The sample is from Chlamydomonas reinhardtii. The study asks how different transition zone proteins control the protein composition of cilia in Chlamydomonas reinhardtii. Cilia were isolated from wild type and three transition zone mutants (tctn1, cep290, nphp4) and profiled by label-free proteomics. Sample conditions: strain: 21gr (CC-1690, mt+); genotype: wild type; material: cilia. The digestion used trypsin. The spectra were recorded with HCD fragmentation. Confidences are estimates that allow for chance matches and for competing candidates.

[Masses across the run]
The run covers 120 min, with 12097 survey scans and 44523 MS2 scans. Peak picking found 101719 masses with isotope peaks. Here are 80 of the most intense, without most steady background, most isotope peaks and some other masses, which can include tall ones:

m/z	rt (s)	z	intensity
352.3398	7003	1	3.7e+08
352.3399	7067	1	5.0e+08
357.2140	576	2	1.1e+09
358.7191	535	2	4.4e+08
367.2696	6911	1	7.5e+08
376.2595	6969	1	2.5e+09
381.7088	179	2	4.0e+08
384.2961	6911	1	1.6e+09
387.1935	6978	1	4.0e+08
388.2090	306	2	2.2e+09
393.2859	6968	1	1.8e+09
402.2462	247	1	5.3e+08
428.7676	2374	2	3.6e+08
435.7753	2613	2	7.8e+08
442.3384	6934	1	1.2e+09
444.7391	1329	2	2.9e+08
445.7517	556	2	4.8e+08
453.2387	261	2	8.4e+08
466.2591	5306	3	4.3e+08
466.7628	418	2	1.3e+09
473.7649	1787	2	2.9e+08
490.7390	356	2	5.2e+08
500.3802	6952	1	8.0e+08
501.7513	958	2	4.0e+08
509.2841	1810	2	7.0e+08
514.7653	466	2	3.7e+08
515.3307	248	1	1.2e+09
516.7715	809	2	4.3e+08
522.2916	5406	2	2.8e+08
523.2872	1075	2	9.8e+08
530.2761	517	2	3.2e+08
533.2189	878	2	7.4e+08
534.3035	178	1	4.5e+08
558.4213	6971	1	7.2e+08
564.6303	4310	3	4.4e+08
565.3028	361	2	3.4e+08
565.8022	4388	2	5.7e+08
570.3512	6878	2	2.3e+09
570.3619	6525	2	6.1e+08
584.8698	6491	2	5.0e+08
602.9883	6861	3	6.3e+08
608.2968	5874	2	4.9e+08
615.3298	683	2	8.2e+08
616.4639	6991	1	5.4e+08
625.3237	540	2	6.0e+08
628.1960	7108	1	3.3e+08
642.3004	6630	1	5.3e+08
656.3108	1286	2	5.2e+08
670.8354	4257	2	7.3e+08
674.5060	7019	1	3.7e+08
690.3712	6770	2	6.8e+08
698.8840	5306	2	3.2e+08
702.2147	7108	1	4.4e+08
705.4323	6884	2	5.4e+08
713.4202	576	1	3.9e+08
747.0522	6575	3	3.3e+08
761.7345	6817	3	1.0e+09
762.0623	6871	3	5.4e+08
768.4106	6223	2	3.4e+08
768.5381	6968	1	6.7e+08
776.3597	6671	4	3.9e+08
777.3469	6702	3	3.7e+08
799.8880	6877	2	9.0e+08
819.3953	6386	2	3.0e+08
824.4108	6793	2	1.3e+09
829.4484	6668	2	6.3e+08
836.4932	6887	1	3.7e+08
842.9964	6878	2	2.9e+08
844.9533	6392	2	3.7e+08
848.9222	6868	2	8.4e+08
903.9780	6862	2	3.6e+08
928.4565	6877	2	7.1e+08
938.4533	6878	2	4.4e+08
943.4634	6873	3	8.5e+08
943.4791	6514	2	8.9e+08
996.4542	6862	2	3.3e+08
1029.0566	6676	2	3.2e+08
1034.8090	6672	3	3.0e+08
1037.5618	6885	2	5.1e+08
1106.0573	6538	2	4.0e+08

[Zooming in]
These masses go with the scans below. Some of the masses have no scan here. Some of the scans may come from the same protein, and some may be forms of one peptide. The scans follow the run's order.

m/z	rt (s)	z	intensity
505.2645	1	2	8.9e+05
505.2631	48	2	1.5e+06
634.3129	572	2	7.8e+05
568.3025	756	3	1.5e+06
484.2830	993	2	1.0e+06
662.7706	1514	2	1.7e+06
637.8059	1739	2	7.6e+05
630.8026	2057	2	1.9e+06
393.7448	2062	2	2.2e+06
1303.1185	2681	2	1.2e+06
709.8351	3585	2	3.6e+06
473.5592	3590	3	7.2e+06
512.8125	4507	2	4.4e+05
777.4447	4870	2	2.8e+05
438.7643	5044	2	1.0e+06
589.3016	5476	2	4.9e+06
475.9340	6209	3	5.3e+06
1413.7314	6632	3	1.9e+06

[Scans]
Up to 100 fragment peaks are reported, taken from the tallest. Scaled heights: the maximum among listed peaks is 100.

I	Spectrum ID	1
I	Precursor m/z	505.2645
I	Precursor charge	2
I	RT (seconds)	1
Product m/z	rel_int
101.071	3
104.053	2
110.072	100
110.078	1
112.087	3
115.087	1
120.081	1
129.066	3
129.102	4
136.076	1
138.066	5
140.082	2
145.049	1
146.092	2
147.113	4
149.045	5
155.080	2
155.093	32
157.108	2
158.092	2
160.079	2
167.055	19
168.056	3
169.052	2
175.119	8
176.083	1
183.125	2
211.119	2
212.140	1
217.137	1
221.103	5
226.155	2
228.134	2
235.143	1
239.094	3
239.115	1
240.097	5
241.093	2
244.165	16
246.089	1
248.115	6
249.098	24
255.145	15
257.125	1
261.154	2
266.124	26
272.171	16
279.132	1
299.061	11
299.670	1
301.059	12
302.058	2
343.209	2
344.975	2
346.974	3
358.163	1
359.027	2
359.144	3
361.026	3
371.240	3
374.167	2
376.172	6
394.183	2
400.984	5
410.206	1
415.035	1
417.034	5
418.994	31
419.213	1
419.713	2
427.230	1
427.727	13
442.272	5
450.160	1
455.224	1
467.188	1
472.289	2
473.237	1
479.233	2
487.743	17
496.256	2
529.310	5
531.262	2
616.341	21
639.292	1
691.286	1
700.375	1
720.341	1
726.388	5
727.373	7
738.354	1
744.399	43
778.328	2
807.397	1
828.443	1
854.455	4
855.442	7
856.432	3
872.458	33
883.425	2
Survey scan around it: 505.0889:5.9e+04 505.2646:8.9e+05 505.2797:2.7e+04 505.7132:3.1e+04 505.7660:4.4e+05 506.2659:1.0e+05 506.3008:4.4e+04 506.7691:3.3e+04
Matched peaks: Q immonium (101.07) | H immonium (110.07) | R-17 immonium (112.09) | y1-18 (157.11) | y1-17 (158.09) | y1 (175.12) | y4-17(2+) (228.13) | b2-18 (248.12) | b2-17 (249.10) | y2-17 (255.15) | internal QQ (257.13) | b2 (266.12) | y2 (272.17) | y6-18(2+) (299.67) | y3 (371.24) | internal QSGT (374.17) | b3-18 (376.17) | b3 (394.18) | y8-18(2+) (427.73) | y4 (472.29) | precursor-18(2+) (496.26) | y5 (529.31) | y6 (616.34) | b7-18 (720.34) | y7-18 (726.39) | y7-17 (727.37) | b7 (738.35) | y7 (744.40) | y8-18 (854.46) | y8 (872.46)
Interpretation: HQQSGTVPR
ID confidence: 0.99
Protein: non-specific serine/threonine protein kinase (CHLRE_12g549750v5, A8IYG8)

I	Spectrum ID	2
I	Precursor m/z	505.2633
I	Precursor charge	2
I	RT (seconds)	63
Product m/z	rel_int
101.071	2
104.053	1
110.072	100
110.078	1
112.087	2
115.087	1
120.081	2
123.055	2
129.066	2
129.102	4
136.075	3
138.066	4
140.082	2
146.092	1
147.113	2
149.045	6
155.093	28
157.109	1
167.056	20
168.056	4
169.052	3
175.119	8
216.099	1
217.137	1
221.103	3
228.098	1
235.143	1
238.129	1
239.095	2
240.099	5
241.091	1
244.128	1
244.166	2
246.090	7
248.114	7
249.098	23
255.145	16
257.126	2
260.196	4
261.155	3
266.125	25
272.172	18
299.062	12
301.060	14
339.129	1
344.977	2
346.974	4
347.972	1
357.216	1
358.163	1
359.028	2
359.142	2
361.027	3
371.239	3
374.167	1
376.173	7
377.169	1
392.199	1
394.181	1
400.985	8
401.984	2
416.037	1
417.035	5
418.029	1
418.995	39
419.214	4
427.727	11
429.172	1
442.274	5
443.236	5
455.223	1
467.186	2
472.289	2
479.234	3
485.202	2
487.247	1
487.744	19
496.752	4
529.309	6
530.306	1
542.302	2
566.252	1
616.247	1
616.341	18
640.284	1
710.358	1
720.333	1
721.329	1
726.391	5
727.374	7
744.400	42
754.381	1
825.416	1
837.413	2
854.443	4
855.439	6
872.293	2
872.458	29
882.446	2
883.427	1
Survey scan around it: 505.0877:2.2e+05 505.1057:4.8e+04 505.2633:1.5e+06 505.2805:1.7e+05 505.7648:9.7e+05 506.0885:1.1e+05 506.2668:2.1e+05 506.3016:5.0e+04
Same precursor as scan 1. Shared peaks include that scan's y1, y2, y3, y4, y5, y6, y7 and y8.
Matched peaks: Q immonium (101.07) | H immonium (110.07) | R-17 immonium (112.09) | y1-18 (157.11) | y1 (175.12) | internal QS (216.10) | a2 (238.13) | b2-18 (248.11) | b2-17 (249.10) | y2-17 (255.15) | internal QQ (257.13) | b2 (266.13) | y2 (272.17) | y3 (371.24) | internal QSGT (374.17) | b3-18 (376.17) | b3 (394.18) | y8-18(2+) (427.73) | y4 (472.29) | precursor-17(2+) (496.75) | y5 (529.31) | y6 (616.34) | b7-17 (721.33) | y7-18 (726.39) | y7-17 (727.37) | y7 (744.40) | y8-18 (854.44) | y8-17 (855.44) | y8 (872.46)
Interpretation: HQQSGTVPR
ID confidence: 0.99
Protein: non-specific serine/threonine protein kinase (CHLRE_12g549750v5, A8IYG8)

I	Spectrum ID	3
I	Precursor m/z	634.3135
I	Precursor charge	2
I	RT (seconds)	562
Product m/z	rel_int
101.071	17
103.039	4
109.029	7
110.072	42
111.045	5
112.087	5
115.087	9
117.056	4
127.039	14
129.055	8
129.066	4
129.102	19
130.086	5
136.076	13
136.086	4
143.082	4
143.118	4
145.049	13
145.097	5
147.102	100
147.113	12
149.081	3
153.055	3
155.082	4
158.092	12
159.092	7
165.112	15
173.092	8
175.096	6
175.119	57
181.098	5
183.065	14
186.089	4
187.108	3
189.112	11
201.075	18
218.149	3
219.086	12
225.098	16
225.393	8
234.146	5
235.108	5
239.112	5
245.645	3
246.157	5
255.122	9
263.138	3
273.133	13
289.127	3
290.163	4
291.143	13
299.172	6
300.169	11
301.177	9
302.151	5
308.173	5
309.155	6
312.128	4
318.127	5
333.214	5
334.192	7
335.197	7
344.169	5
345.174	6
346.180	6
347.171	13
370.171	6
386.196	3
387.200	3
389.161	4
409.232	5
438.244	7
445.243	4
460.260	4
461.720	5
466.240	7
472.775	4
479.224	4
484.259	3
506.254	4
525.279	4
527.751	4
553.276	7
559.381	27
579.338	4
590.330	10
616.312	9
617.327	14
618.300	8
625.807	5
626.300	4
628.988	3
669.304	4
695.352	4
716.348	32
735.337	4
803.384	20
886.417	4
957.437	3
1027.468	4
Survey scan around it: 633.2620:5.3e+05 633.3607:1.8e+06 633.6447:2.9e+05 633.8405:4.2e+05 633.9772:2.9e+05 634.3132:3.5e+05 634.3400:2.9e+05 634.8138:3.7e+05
Matched peaks: no ion series assigned
Interpretation: not identified

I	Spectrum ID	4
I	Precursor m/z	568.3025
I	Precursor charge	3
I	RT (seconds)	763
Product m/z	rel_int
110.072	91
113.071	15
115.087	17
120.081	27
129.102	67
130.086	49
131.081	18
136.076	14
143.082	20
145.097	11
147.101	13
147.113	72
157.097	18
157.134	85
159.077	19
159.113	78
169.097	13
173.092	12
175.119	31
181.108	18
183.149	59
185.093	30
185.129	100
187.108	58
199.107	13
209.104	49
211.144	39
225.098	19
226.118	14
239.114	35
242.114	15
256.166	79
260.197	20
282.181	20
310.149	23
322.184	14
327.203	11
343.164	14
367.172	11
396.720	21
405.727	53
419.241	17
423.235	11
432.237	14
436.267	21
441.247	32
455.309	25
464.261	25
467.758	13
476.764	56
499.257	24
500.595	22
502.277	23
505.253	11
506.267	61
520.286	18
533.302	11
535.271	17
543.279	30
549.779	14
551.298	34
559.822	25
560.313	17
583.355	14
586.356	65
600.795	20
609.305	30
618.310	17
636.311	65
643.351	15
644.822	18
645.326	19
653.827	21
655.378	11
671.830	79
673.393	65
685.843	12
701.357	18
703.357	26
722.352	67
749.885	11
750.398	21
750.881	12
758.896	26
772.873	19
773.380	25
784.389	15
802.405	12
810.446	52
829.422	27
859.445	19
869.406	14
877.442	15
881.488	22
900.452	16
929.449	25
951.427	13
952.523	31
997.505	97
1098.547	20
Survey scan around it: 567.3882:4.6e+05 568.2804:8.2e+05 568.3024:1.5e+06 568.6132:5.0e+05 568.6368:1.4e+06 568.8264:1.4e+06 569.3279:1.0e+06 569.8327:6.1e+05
Matched peaks: H immonium (110.07) | y1-18 (129.10) | y1-17 (130.09) | y2(2+) (131.08) | y1 (147.11) | a2 (159.11) | b2-18 (169.10) | b2 (187.11) | internal PAG (226.12) | a3 (256.17) | internal PLA (282.18) | internal AHT (310.15) | internal PLAH (419.24) | internal LAHT (423.24) | y9(2+) (499.26) | y14(3+) (506.27) | internal PLAHT (520.29) | y10(2+) (549.78) | y11-18(2+) (609.31) | y11(2+) (618.31) | y5 (643.35) | y12-18(2+) (644.82) | y12-18(2+) iso1 (645.33) | y12(2+) (653.83) | y14-18(2+) (749.89) | y14(2+) (758.90) | y15(2+) (802.41) | y7 (829.42) | y8 (900.45) | y9 (997.51) | y10 (1098.55)
Interpretation: VSPLAHTPAGEERPNK
ID confidence: 0.99
Protein: Translin-associated factor X-interacting protein 1 N-terminal domain-containing protein (CHLRE_14g627650v5, A0A2K3CYI2)
Apparently also in the isolation window: ALAAHSPAGTLK, 2+, precursor 568.83. Ions: b2 (185.13) | y2 (260.20) | b4 (327.20) | b5 (464.26) | y6 (586.36) | y8 (810.45) | y9 (881.49) | y10 (952.52)

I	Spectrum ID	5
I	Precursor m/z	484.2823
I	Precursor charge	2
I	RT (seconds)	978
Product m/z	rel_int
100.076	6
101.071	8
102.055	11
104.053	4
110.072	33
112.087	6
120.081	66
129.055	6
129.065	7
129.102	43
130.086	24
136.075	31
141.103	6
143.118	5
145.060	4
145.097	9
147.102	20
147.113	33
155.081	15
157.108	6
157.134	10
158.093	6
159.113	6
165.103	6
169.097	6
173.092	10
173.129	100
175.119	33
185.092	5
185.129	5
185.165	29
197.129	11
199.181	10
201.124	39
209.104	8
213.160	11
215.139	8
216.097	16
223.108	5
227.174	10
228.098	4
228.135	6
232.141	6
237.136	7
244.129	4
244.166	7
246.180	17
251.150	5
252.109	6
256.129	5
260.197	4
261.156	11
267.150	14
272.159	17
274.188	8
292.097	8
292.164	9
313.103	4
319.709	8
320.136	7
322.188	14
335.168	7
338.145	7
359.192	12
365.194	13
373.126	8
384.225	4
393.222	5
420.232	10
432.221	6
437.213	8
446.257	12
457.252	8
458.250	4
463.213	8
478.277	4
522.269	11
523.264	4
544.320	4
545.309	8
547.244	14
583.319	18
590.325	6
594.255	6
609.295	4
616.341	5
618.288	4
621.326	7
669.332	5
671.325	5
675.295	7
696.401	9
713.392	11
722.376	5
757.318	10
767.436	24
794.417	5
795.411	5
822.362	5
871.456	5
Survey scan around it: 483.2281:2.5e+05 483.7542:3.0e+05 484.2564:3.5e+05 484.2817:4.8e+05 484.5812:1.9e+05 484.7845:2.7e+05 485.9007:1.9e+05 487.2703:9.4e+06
Matched peaks: E immonium (102.06) | H immonium (110.07) | y1-18 (129.10) | y1-17 (130.09) | y1 (147.11) | a2 (173.13) | b2 (201.12) | a3 (244.17) | y2 (246.18) | b3 (272.16) | y5(2+) (292.16) | internal HAE-18 (320.14) | internal ALH (322.19) | internal HAE (338.15) | y7(2+) (384.23) | internal ALHA (393.22) | internal HAEV (437.21) | y4 (446.26) | y5 (583.32) | y6 (696.40) | b7 (722.38) | y7 (767.44)
Interpretation: SLALHAEVK
ID confidence: 0.99
Protein: Translin-associated factor X-interacting protein 1 N-terminal domain-containing protein (CHLRE_14g627650v5, A0A2K3CYI2)

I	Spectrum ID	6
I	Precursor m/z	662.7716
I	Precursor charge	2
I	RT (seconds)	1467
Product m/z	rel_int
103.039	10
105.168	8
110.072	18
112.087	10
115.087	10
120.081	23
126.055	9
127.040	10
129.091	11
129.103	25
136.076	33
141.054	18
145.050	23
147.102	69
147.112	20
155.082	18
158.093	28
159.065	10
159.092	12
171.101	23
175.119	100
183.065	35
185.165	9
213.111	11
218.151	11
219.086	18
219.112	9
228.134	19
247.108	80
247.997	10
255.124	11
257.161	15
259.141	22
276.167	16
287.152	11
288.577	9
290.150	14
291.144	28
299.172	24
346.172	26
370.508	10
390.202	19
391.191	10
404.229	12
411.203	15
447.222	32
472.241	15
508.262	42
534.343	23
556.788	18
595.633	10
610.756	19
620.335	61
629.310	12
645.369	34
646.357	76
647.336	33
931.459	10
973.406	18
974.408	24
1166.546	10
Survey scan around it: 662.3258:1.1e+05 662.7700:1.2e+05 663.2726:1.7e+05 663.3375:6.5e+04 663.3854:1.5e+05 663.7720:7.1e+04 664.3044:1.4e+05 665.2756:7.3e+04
Matched peaks: no ion series assigned
Interpretation: no peptide assigned

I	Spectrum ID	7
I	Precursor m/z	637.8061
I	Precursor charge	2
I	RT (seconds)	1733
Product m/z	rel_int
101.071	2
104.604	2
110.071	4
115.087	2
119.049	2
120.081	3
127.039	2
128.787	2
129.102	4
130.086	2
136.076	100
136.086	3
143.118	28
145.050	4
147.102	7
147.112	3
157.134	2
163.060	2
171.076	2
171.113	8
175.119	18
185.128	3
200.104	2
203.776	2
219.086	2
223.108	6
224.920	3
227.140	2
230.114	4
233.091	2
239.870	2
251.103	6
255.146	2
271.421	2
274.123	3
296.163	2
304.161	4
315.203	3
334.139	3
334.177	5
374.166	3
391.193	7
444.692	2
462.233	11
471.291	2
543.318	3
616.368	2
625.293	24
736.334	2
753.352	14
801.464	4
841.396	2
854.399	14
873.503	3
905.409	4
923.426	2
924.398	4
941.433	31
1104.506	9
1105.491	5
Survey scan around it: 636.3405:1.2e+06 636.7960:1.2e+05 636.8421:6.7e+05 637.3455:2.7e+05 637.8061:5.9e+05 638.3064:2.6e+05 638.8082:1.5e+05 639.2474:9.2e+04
Matched peaks: Q immonium (101.07) | Y immonium (136.08) | a2 (143.12) | b2 (171.11) | y1 (175.12) | internal YS-28 (223.11) | internal TQ (230.11) | internal YS-18 (233.09) | internal YS (251.10) | y2 (304.16) | b3 (334.18) | y3-17 (374.17) | y3 (391.19) | y4 (462.23) | y5 (625.29) | y6-17 (736.33) | y6 (753.35) | y7 (854.40) | y8-18 (923.43) | y8-17 (924.40) | y8 (941.43) | y9 (1104.51)
Interpretation: GLYSTQYASER
ID confidence: 0.99
Protein: Translin-associated factor X-interacting protein 1 N-terminal domain-containing protein (CHLRE_14g627650v5, A0A2K3CYI2)

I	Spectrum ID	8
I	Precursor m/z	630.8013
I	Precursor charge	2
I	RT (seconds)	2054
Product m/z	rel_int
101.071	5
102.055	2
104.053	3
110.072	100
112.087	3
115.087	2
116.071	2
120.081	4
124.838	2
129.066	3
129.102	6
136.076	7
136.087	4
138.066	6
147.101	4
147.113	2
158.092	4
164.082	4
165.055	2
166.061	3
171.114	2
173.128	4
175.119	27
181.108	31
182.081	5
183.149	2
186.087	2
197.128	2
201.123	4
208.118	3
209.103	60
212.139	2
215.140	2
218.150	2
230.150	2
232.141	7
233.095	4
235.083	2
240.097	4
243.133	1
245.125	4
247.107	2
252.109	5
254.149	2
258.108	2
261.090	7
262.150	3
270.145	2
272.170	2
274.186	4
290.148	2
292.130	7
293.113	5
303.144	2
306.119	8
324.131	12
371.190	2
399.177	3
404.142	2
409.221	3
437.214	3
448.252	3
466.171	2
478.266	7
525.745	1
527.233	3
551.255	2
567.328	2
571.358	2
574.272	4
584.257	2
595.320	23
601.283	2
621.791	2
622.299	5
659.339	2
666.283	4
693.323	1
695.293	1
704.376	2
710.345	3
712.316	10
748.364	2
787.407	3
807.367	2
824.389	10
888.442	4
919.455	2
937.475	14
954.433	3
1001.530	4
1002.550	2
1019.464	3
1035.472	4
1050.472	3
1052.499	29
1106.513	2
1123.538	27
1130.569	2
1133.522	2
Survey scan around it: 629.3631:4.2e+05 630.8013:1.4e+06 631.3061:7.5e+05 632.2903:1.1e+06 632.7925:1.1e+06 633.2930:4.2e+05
Matched peaks: H immonium (110.07) | R-17 immonium (112.09) | F immonium (120.08) | y1-17 (158.09) | y1 (175.12) | a2 (181.11) | b2 (209.10) | y2-17 (245.13) | y2 (262.15) | b3-18 (306.12) | b3 (324.13) | a4 (409.22) | b4 (437.21) | y4 (448.25) | b5 (551.26) | y5 (595.32) | precursor-18(2+) (621.79) | b6 (666.28) | y6-17 (693.32) | y6 (710.35) | y7-17 (807.37) | y7 (824.39) | y8-18 (919.46) | y8 (937.48) | y9-17 (1035.47) | y9 (1052.50) | y10-17 (1106.51) | y10 (1123.54)
Interpretation: HADLNDFSVSR
ID confidence: 0.99
Protein: Translin-associated factor X-interacting protein 1 N-terminal domain-containing protein (CHLRE_14g627650v5, A0A2K3CYI2)

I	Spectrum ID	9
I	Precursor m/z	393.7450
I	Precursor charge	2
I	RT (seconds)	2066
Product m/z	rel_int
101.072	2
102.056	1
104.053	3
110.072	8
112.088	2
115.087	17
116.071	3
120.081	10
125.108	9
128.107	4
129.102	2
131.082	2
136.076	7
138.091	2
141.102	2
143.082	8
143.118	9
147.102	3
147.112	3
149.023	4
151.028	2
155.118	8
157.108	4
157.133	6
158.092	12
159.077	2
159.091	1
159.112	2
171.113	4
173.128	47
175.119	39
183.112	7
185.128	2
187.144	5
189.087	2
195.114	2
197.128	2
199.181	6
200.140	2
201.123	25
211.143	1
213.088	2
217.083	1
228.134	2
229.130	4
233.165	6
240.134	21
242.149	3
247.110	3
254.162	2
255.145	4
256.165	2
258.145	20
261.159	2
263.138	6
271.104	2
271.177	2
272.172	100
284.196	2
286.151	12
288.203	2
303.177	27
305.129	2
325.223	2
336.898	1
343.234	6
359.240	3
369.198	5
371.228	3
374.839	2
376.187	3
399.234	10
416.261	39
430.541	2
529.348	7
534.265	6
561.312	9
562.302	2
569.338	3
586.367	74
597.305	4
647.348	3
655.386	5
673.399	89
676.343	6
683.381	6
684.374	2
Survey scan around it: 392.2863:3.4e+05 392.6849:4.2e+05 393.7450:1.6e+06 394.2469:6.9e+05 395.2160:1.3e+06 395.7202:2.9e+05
Matched peaks: R-17 immonium (112.09) | internal GL-28 (143.12) | y1-18 (157.11) | y1-17 (158.09) | internal GL (171.11) | a2 (173.13) | y1 (175.12) | b2-18 (183.11) | b2 (201.12) | y2-17 (229.13) | b3-18 (240.13) | internal LGA (242.15) | b3 (258.15) | internal GLL (284.20) | y3-17 (286.15) | y3 (303.18) | a4 (343.23) | b4 (371.23) | y4-17 (399.23) | y4 (416.26) | y5 (529.35) | y6-17 (569.34) | y6 (586.37) | y7-18 (655.39) | y7 (673.40)
Interpretation: LSGLLGAR
ID confidence: 0.95
Protein: Translin-associated factor X-interacting protein 1 N-terminal domain-containing protein (CHLRE_14g627650v5, A0A2K3CYI2)

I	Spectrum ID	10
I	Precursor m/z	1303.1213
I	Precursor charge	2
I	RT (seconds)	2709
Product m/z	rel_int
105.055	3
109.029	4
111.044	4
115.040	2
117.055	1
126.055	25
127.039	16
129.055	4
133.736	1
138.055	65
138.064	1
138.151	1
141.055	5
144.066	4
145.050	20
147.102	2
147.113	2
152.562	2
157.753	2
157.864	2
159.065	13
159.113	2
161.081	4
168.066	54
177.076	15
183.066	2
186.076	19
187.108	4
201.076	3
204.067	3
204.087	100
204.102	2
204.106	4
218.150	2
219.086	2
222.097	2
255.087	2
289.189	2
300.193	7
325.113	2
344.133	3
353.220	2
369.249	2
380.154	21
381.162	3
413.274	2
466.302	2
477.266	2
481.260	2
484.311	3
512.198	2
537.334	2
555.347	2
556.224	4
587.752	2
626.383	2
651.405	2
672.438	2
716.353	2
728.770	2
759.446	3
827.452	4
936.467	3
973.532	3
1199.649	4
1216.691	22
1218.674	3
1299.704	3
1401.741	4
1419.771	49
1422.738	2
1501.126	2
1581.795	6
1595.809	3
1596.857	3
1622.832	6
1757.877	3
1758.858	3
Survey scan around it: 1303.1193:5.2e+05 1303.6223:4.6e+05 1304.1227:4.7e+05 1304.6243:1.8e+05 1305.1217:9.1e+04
Matched peaks: no ion series assigned
Interpretation: unidentified

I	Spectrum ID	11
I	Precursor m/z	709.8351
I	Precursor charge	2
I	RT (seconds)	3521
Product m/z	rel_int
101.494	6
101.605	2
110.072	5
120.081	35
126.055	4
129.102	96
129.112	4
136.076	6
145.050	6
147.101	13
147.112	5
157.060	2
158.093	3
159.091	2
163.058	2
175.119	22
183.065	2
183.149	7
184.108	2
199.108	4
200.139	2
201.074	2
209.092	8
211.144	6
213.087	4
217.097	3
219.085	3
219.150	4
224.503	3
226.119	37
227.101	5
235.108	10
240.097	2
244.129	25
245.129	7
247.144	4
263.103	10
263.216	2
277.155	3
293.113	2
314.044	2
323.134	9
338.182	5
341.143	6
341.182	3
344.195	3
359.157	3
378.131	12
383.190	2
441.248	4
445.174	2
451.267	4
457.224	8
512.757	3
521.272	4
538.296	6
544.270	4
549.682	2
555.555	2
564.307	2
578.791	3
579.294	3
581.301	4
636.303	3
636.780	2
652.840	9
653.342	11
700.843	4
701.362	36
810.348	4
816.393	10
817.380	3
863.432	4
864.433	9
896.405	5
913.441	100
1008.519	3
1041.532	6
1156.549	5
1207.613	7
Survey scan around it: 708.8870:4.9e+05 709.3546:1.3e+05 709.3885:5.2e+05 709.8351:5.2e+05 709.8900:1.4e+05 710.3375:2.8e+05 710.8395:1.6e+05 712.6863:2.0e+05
Matched peaks: F immonium (120.08) | R immonium (129.11) | Y immonium (136.08) | y1-17 (158.09) | y1 (175.12) | internal PD (213.09) | a2 (235.11) | internal DK (244.13) | b2 (263.10) | internal YL (277.16) | internal DKP (341.18) | internal DDK (359.16) | b3 (378.13) | y3 (451.27) | y7(2+) (457.22) | y8-17(2+) (512.76) | y8(2+) (521.27) | y4 (538.30) | y9(2+) (578.79) | y9(2+) iso1 (579.29) | y10(2+) (636.30) | y5 (701.36) | y6 (816.39) | y7-17 (896.41) | y7 (913.44) | y8 (1041.53)
Interpretation: FDDKPDYSYLR
ID confidence: 0.99
Protein: non-specific serine/threonine protein kinase (CHLRE_12g549750v5, A8IYG8)

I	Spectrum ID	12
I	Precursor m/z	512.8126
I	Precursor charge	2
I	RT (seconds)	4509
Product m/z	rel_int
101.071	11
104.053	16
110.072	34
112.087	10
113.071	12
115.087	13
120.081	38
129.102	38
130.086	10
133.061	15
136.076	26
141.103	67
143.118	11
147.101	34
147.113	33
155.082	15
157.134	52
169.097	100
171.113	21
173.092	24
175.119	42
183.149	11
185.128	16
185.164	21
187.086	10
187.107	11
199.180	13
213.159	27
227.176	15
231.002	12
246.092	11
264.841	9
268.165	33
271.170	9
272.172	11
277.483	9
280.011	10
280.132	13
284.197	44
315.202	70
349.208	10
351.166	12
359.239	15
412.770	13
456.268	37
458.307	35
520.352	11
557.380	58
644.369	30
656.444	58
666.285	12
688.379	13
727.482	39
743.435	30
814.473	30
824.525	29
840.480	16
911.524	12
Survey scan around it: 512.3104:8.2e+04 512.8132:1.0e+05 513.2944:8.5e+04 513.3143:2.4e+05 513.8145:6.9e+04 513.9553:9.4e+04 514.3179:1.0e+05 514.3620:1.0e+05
Matched peaks: R-17 immonium (112.09) | a2 (173.09) | y1 (175.12) | internal PAV (268.17) | b3-18 (280.13) | internal VAL (284.20) | b4-18 (351.17) | y3 (359.24) | y8(2+) (412.77) | y4 (458.31) | y5 (557.38) | y6 (656.44) | y7 (727.48) | y8 (824.53)
Interpretation: EAPAVVVALR
ID confidence: 0.99
Protein: Uncharacterized protein (CHLRE_08g381483v5, A0A2K3DI23)

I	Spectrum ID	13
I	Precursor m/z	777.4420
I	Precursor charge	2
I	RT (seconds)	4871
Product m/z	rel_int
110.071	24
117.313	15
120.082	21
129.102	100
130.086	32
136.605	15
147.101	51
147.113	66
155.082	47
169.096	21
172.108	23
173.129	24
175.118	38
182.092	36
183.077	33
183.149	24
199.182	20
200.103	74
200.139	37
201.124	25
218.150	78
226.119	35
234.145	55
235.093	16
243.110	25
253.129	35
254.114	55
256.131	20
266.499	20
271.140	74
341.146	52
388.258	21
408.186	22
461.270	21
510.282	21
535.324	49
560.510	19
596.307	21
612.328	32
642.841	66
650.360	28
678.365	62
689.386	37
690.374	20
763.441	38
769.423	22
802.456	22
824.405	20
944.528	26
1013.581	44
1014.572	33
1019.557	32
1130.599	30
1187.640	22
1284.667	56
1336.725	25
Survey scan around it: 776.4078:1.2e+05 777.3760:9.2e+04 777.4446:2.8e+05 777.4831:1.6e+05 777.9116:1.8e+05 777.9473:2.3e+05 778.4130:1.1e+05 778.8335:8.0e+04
Matched peaks: H immonium (110.07) | F immonium (120.08) | y1-18 (129.10) | y1-17 (130.09) | y1 (147.11) | b2 (200.14) | y2-17 (201.12) | y2 (218.15) | y4 (388.26) | b9(2+) (510.28) | y5 (535.32) | b11(2+) (612.33) | y6 (650.36) | b6 (678.37) | y7 (763.44) | y9 (1013.58) | b9 (1019.56) | b12 (1336.73)
Interpretation: KANQVHIIDFGLAK
ID confidence: 0.99
Protein: non-specific serine/threonine protein kinase (CHLRE_12g549750v5, A8IYG8)
Apparently also in the isolation window: QAAPGADAAIIDQVSK, 2+, precursor 777.91. Ions: b2 (200.10) | y2 (234.15) | b3 (271.14) | y4 (461.27) | y6 (689.39) | y11 (1130.60)

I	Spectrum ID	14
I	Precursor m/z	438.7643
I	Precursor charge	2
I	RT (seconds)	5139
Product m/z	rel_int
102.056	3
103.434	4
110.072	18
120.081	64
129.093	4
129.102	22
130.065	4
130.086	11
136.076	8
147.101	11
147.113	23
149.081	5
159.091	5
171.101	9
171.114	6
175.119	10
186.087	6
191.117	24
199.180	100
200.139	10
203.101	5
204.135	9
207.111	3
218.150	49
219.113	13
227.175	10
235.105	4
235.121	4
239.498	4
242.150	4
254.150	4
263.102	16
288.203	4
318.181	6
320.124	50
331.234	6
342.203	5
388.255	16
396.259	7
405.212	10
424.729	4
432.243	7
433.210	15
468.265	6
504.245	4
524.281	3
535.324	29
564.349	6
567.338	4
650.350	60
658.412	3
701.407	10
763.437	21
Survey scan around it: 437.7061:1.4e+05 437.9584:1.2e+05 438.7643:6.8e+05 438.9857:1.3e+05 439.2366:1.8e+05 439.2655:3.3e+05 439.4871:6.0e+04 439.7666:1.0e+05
Compared with scan 13, this peptide measures about 677.36 Da lighter. The peaks in common include scan 13's y1, y2, y4, y5, y6 and y7. Shifted by that mass: scan 13's b9 to 342.20 (b3 here).
Matched peaks: F immonium (120.08) | y1-18 (129.10) | y1-17 (130.09) | y1 (147.11) | internal GL (171.11) | a2 (199.18) | y2-18 (200.14) | y2 (218.15) | b2 (227.18) | internal DF-28 (235.11) | internal GLA (242.15) | internal DF (263.10) | internal FGL (318.18) | internal DFG (320.12) | y3 (331.23) | b3 (342.20) | y4 (388.26) | internal IDFG (433.21) | y5 (535.32) | y6 (650.35) | y7 (763.44)
Interpretation: IIDFGLAK
ID confidence: 0.99
Protein: non-specific serine/threonine protein kinase (CHLRE_12g549750v5, A8IYG8)

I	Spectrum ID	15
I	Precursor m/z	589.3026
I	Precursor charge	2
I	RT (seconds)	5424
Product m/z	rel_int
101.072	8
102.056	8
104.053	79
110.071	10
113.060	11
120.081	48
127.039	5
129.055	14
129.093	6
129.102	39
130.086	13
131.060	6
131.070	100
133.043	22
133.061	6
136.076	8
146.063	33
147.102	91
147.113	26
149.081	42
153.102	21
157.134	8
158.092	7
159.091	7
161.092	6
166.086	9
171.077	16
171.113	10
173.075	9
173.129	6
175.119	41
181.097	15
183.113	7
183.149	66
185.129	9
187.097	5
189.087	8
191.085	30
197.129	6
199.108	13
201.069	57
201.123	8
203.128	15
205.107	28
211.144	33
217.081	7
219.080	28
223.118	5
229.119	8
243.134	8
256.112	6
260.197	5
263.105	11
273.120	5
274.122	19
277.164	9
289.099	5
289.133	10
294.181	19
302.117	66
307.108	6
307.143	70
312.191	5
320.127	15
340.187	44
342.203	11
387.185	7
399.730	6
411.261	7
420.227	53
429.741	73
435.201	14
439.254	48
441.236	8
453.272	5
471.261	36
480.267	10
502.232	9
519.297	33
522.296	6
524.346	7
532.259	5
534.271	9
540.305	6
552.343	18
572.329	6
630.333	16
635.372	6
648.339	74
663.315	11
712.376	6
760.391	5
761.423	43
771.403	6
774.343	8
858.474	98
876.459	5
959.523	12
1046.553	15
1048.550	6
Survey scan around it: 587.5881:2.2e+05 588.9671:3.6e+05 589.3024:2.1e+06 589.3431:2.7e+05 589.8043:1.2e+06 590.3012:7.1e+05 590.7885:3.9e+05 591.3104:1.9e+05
Matched peaks: E immonium (102.06) | M immonium (104.05) | y1-18 (129.10) | y1-17 (130.09) | C(cam) immonium (133.04) | y1 (147.11) | internal ST-28 (161.09) | internal ST-18 (171.08) | internal TP-28 (171.11) | internal TP-18 (181.10) | internal PI-28 (183.15) | internal ST (189.09) | a2 (191.09) | internal TP (199.11) | b2-18 (201.07) | internal EV-28 (201.12) | internal PI (211.14) | b2 (219.08) | internal EV (229.12) | internal IE (243.13) | internal LC(cam) (274.12) | y2-18 (289.13) | internal TPI-18 (294.18) | b3-18 (302.12) | y2 (307.14) | internal TPI (312.19) | b3 (320.13) | internal PIE (340.19) | internal IEV (342.20) | y3 (420.23) | y7(2+) (429.74) | internal PIEV (439.25) | internal TPIE (441.24) | y8-18(2+) (471.26) | y8(2+) (480.27) | internal EVLC(cam) (502.23) | y4 (519.30) | internal PIEVL (552.34) | y5-18 (630.33) | y5 (648.34) | y6 (761.42) | y7 (858.47) | y8 (959.52) | y9 (1046.55)
Interpretation: MSTPIEVLC(cam)K
ID confidence: 0.99
Protein: non-specific serine/threonine protein kinase (CHLRE_12g549750v5, A8IYG8)

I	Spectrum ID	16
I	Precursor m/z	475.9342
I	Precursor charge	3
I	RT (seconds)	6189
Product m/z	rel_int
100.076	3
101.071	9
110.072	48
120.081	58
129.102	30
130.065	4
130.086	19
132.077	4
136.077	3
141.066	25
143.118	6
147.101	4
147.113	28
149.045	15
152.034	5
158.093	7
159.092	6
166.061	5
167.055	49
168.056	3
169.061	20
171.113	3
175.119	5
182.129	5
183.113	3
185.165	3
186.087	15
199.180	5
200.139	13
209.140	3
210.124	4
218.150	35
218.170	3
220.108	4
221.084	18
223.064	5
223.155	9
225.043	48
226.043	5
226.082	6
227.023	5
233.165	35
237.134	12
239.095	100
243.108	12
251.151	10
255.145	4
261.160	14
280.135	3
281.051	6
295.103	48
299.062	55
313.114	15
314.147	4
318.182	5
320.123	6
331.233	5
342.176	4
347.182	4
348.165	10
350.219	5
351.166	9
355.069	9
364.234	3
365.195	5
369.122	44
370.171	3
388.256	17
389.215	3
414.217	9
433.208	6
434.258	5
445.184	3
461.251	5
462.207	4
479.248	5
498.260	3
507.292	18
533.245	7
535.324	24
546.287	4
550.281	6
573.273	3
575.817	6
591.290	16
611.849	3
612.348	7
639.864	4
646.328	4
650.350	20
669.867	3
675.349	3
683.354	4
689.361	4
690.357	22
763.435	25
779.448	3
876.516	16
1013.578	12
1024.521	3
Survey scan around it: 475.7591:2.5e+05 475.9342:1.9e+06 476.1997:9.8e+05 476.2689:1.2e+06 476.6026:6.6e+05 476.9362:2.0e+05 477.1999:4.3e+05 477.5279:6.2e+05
Compared with scan 13, this peptide measures about 128.09 Da lighter. Recurring here: that scan's y1, y2, y4, y5, y6, y7 and y9.
Matched peaks: Q immonium (101.07) | H immonium (110.07) | F immonium (120.08) | y1-18 (129.10) | y1-17 (130.09) | y1 (147.11) | a2 (158.09) | b2-17 (169.06) | b2 (186.09) | y2-18 (200.14) | y2 (218.15) | b3 (314.15) | internal FGL (318.18) | internal DFG (320.12) | y3 (331.23) | internal NQV (342.18) | internal VHI (350.22) | internal HII (364.23) | internal QVH (365.20) | y4 (388.26) | internal FGLA (389.22) | internal IDFG (433.21) | y9(2+) (507.29) | b5-17 (533.25) | y5 (535.32) | y11-18(2+) (611.85) | y11-17(2+) (612.35) | b6-17 (646.33) | y6 (650.35) | y7 (763.44) | y8 (876.52) | y9 (1013.58)
Interpretation: ANQVHIIDFGLAK
ID confidence: 0.99
Protein: non-specific serine/threonine protein kinase (CHLRE_12g549750v5, A8IYG8)

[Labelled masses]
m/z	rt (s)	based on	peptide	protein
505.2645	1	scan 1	HQQSGTVPR	non-specific serine/threonine protein kinase (A8IYG8)
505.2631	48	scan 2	HQQSGTVPR	non-specific serine/threonine protein kinase (A8IYG8)
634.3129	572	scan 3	unassigned	-
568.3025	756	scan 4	VSPLAHTPAGEERPNK	Translin-associated factor X-interacting protein 1 N-terminal domain-containing protein (A0A2K3CYI2)
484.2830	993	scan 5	SLALHAEVK	Translin-associated factor X-interacting protein 1 N-terminal domain-containing protein (A0A2K3CYI2)
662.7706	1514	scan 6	unassigned	-
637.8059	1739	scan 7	GLYSTQYASER	Translin-associated factor X-interacting protein 1 N-terminal domain-containing protein (A0A2K3CYI2)
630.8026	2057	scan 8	HADLNDFSVSR	Translin-associated factor X-interacting protein 1 N-terminal domain-containing protein (A0A2K3CYI2)
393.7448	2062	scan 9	LSGLLGAR	Translin-associated factor X-interacting protein 1 N-terminal domain-containing protein (A0A2K3CYI2)
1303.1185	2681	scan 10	unassigned	-
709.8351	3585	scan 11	FDDKPDYSYLR	non-specific serine/threonine protein kinase (A8IYG8)
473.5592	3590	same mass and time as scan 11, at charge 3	FDDKPDYSYLR	non-specific serine/threonine protein kinase (A8IYG8)
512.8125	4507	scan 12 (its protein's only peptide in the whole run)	EAPAVVVALR	Uncharacterized protein (A0A2K3DI23) (rests on one peptide)
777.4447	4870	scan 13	KANQVHIIDFGLAK	non-specific serine/threonine protein kinase (A8IYG8)
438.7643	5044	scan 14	IIDFGLAK	non-specific serine/threonine protein kinase (A8IYG8)
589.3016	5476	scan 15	MSTPIEVLC(cam)K	non-specific serine/threonine protein kinase (A8IYG8)
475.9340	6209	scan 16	ANQVHIIDFGLAK	non-specific serine/threonine protein kinase (A8IYG8)
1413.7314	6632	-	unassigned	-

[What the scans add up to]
- Scans 1, 2, 11, 13, 14, 15 and 16: 6 peptides of non-specific serine/threonine protein kinase (CHLRE_12g549750v5, A8IYG8). These scans cover residues 143-156, 235-244, 262-272 and 297-305 of its 333 residues.
- Scans 4, 5, 7, 8 and 9: 5 peptides of Translin-associated factor X-interacting protein 1 N-terminal domain-containing protein (CHLRE_14g627650v5, A0A2K3CYI2). These scans cover residues 77-85, 96-111, 145-155, 274-284 and 787-794 of its 889 residues.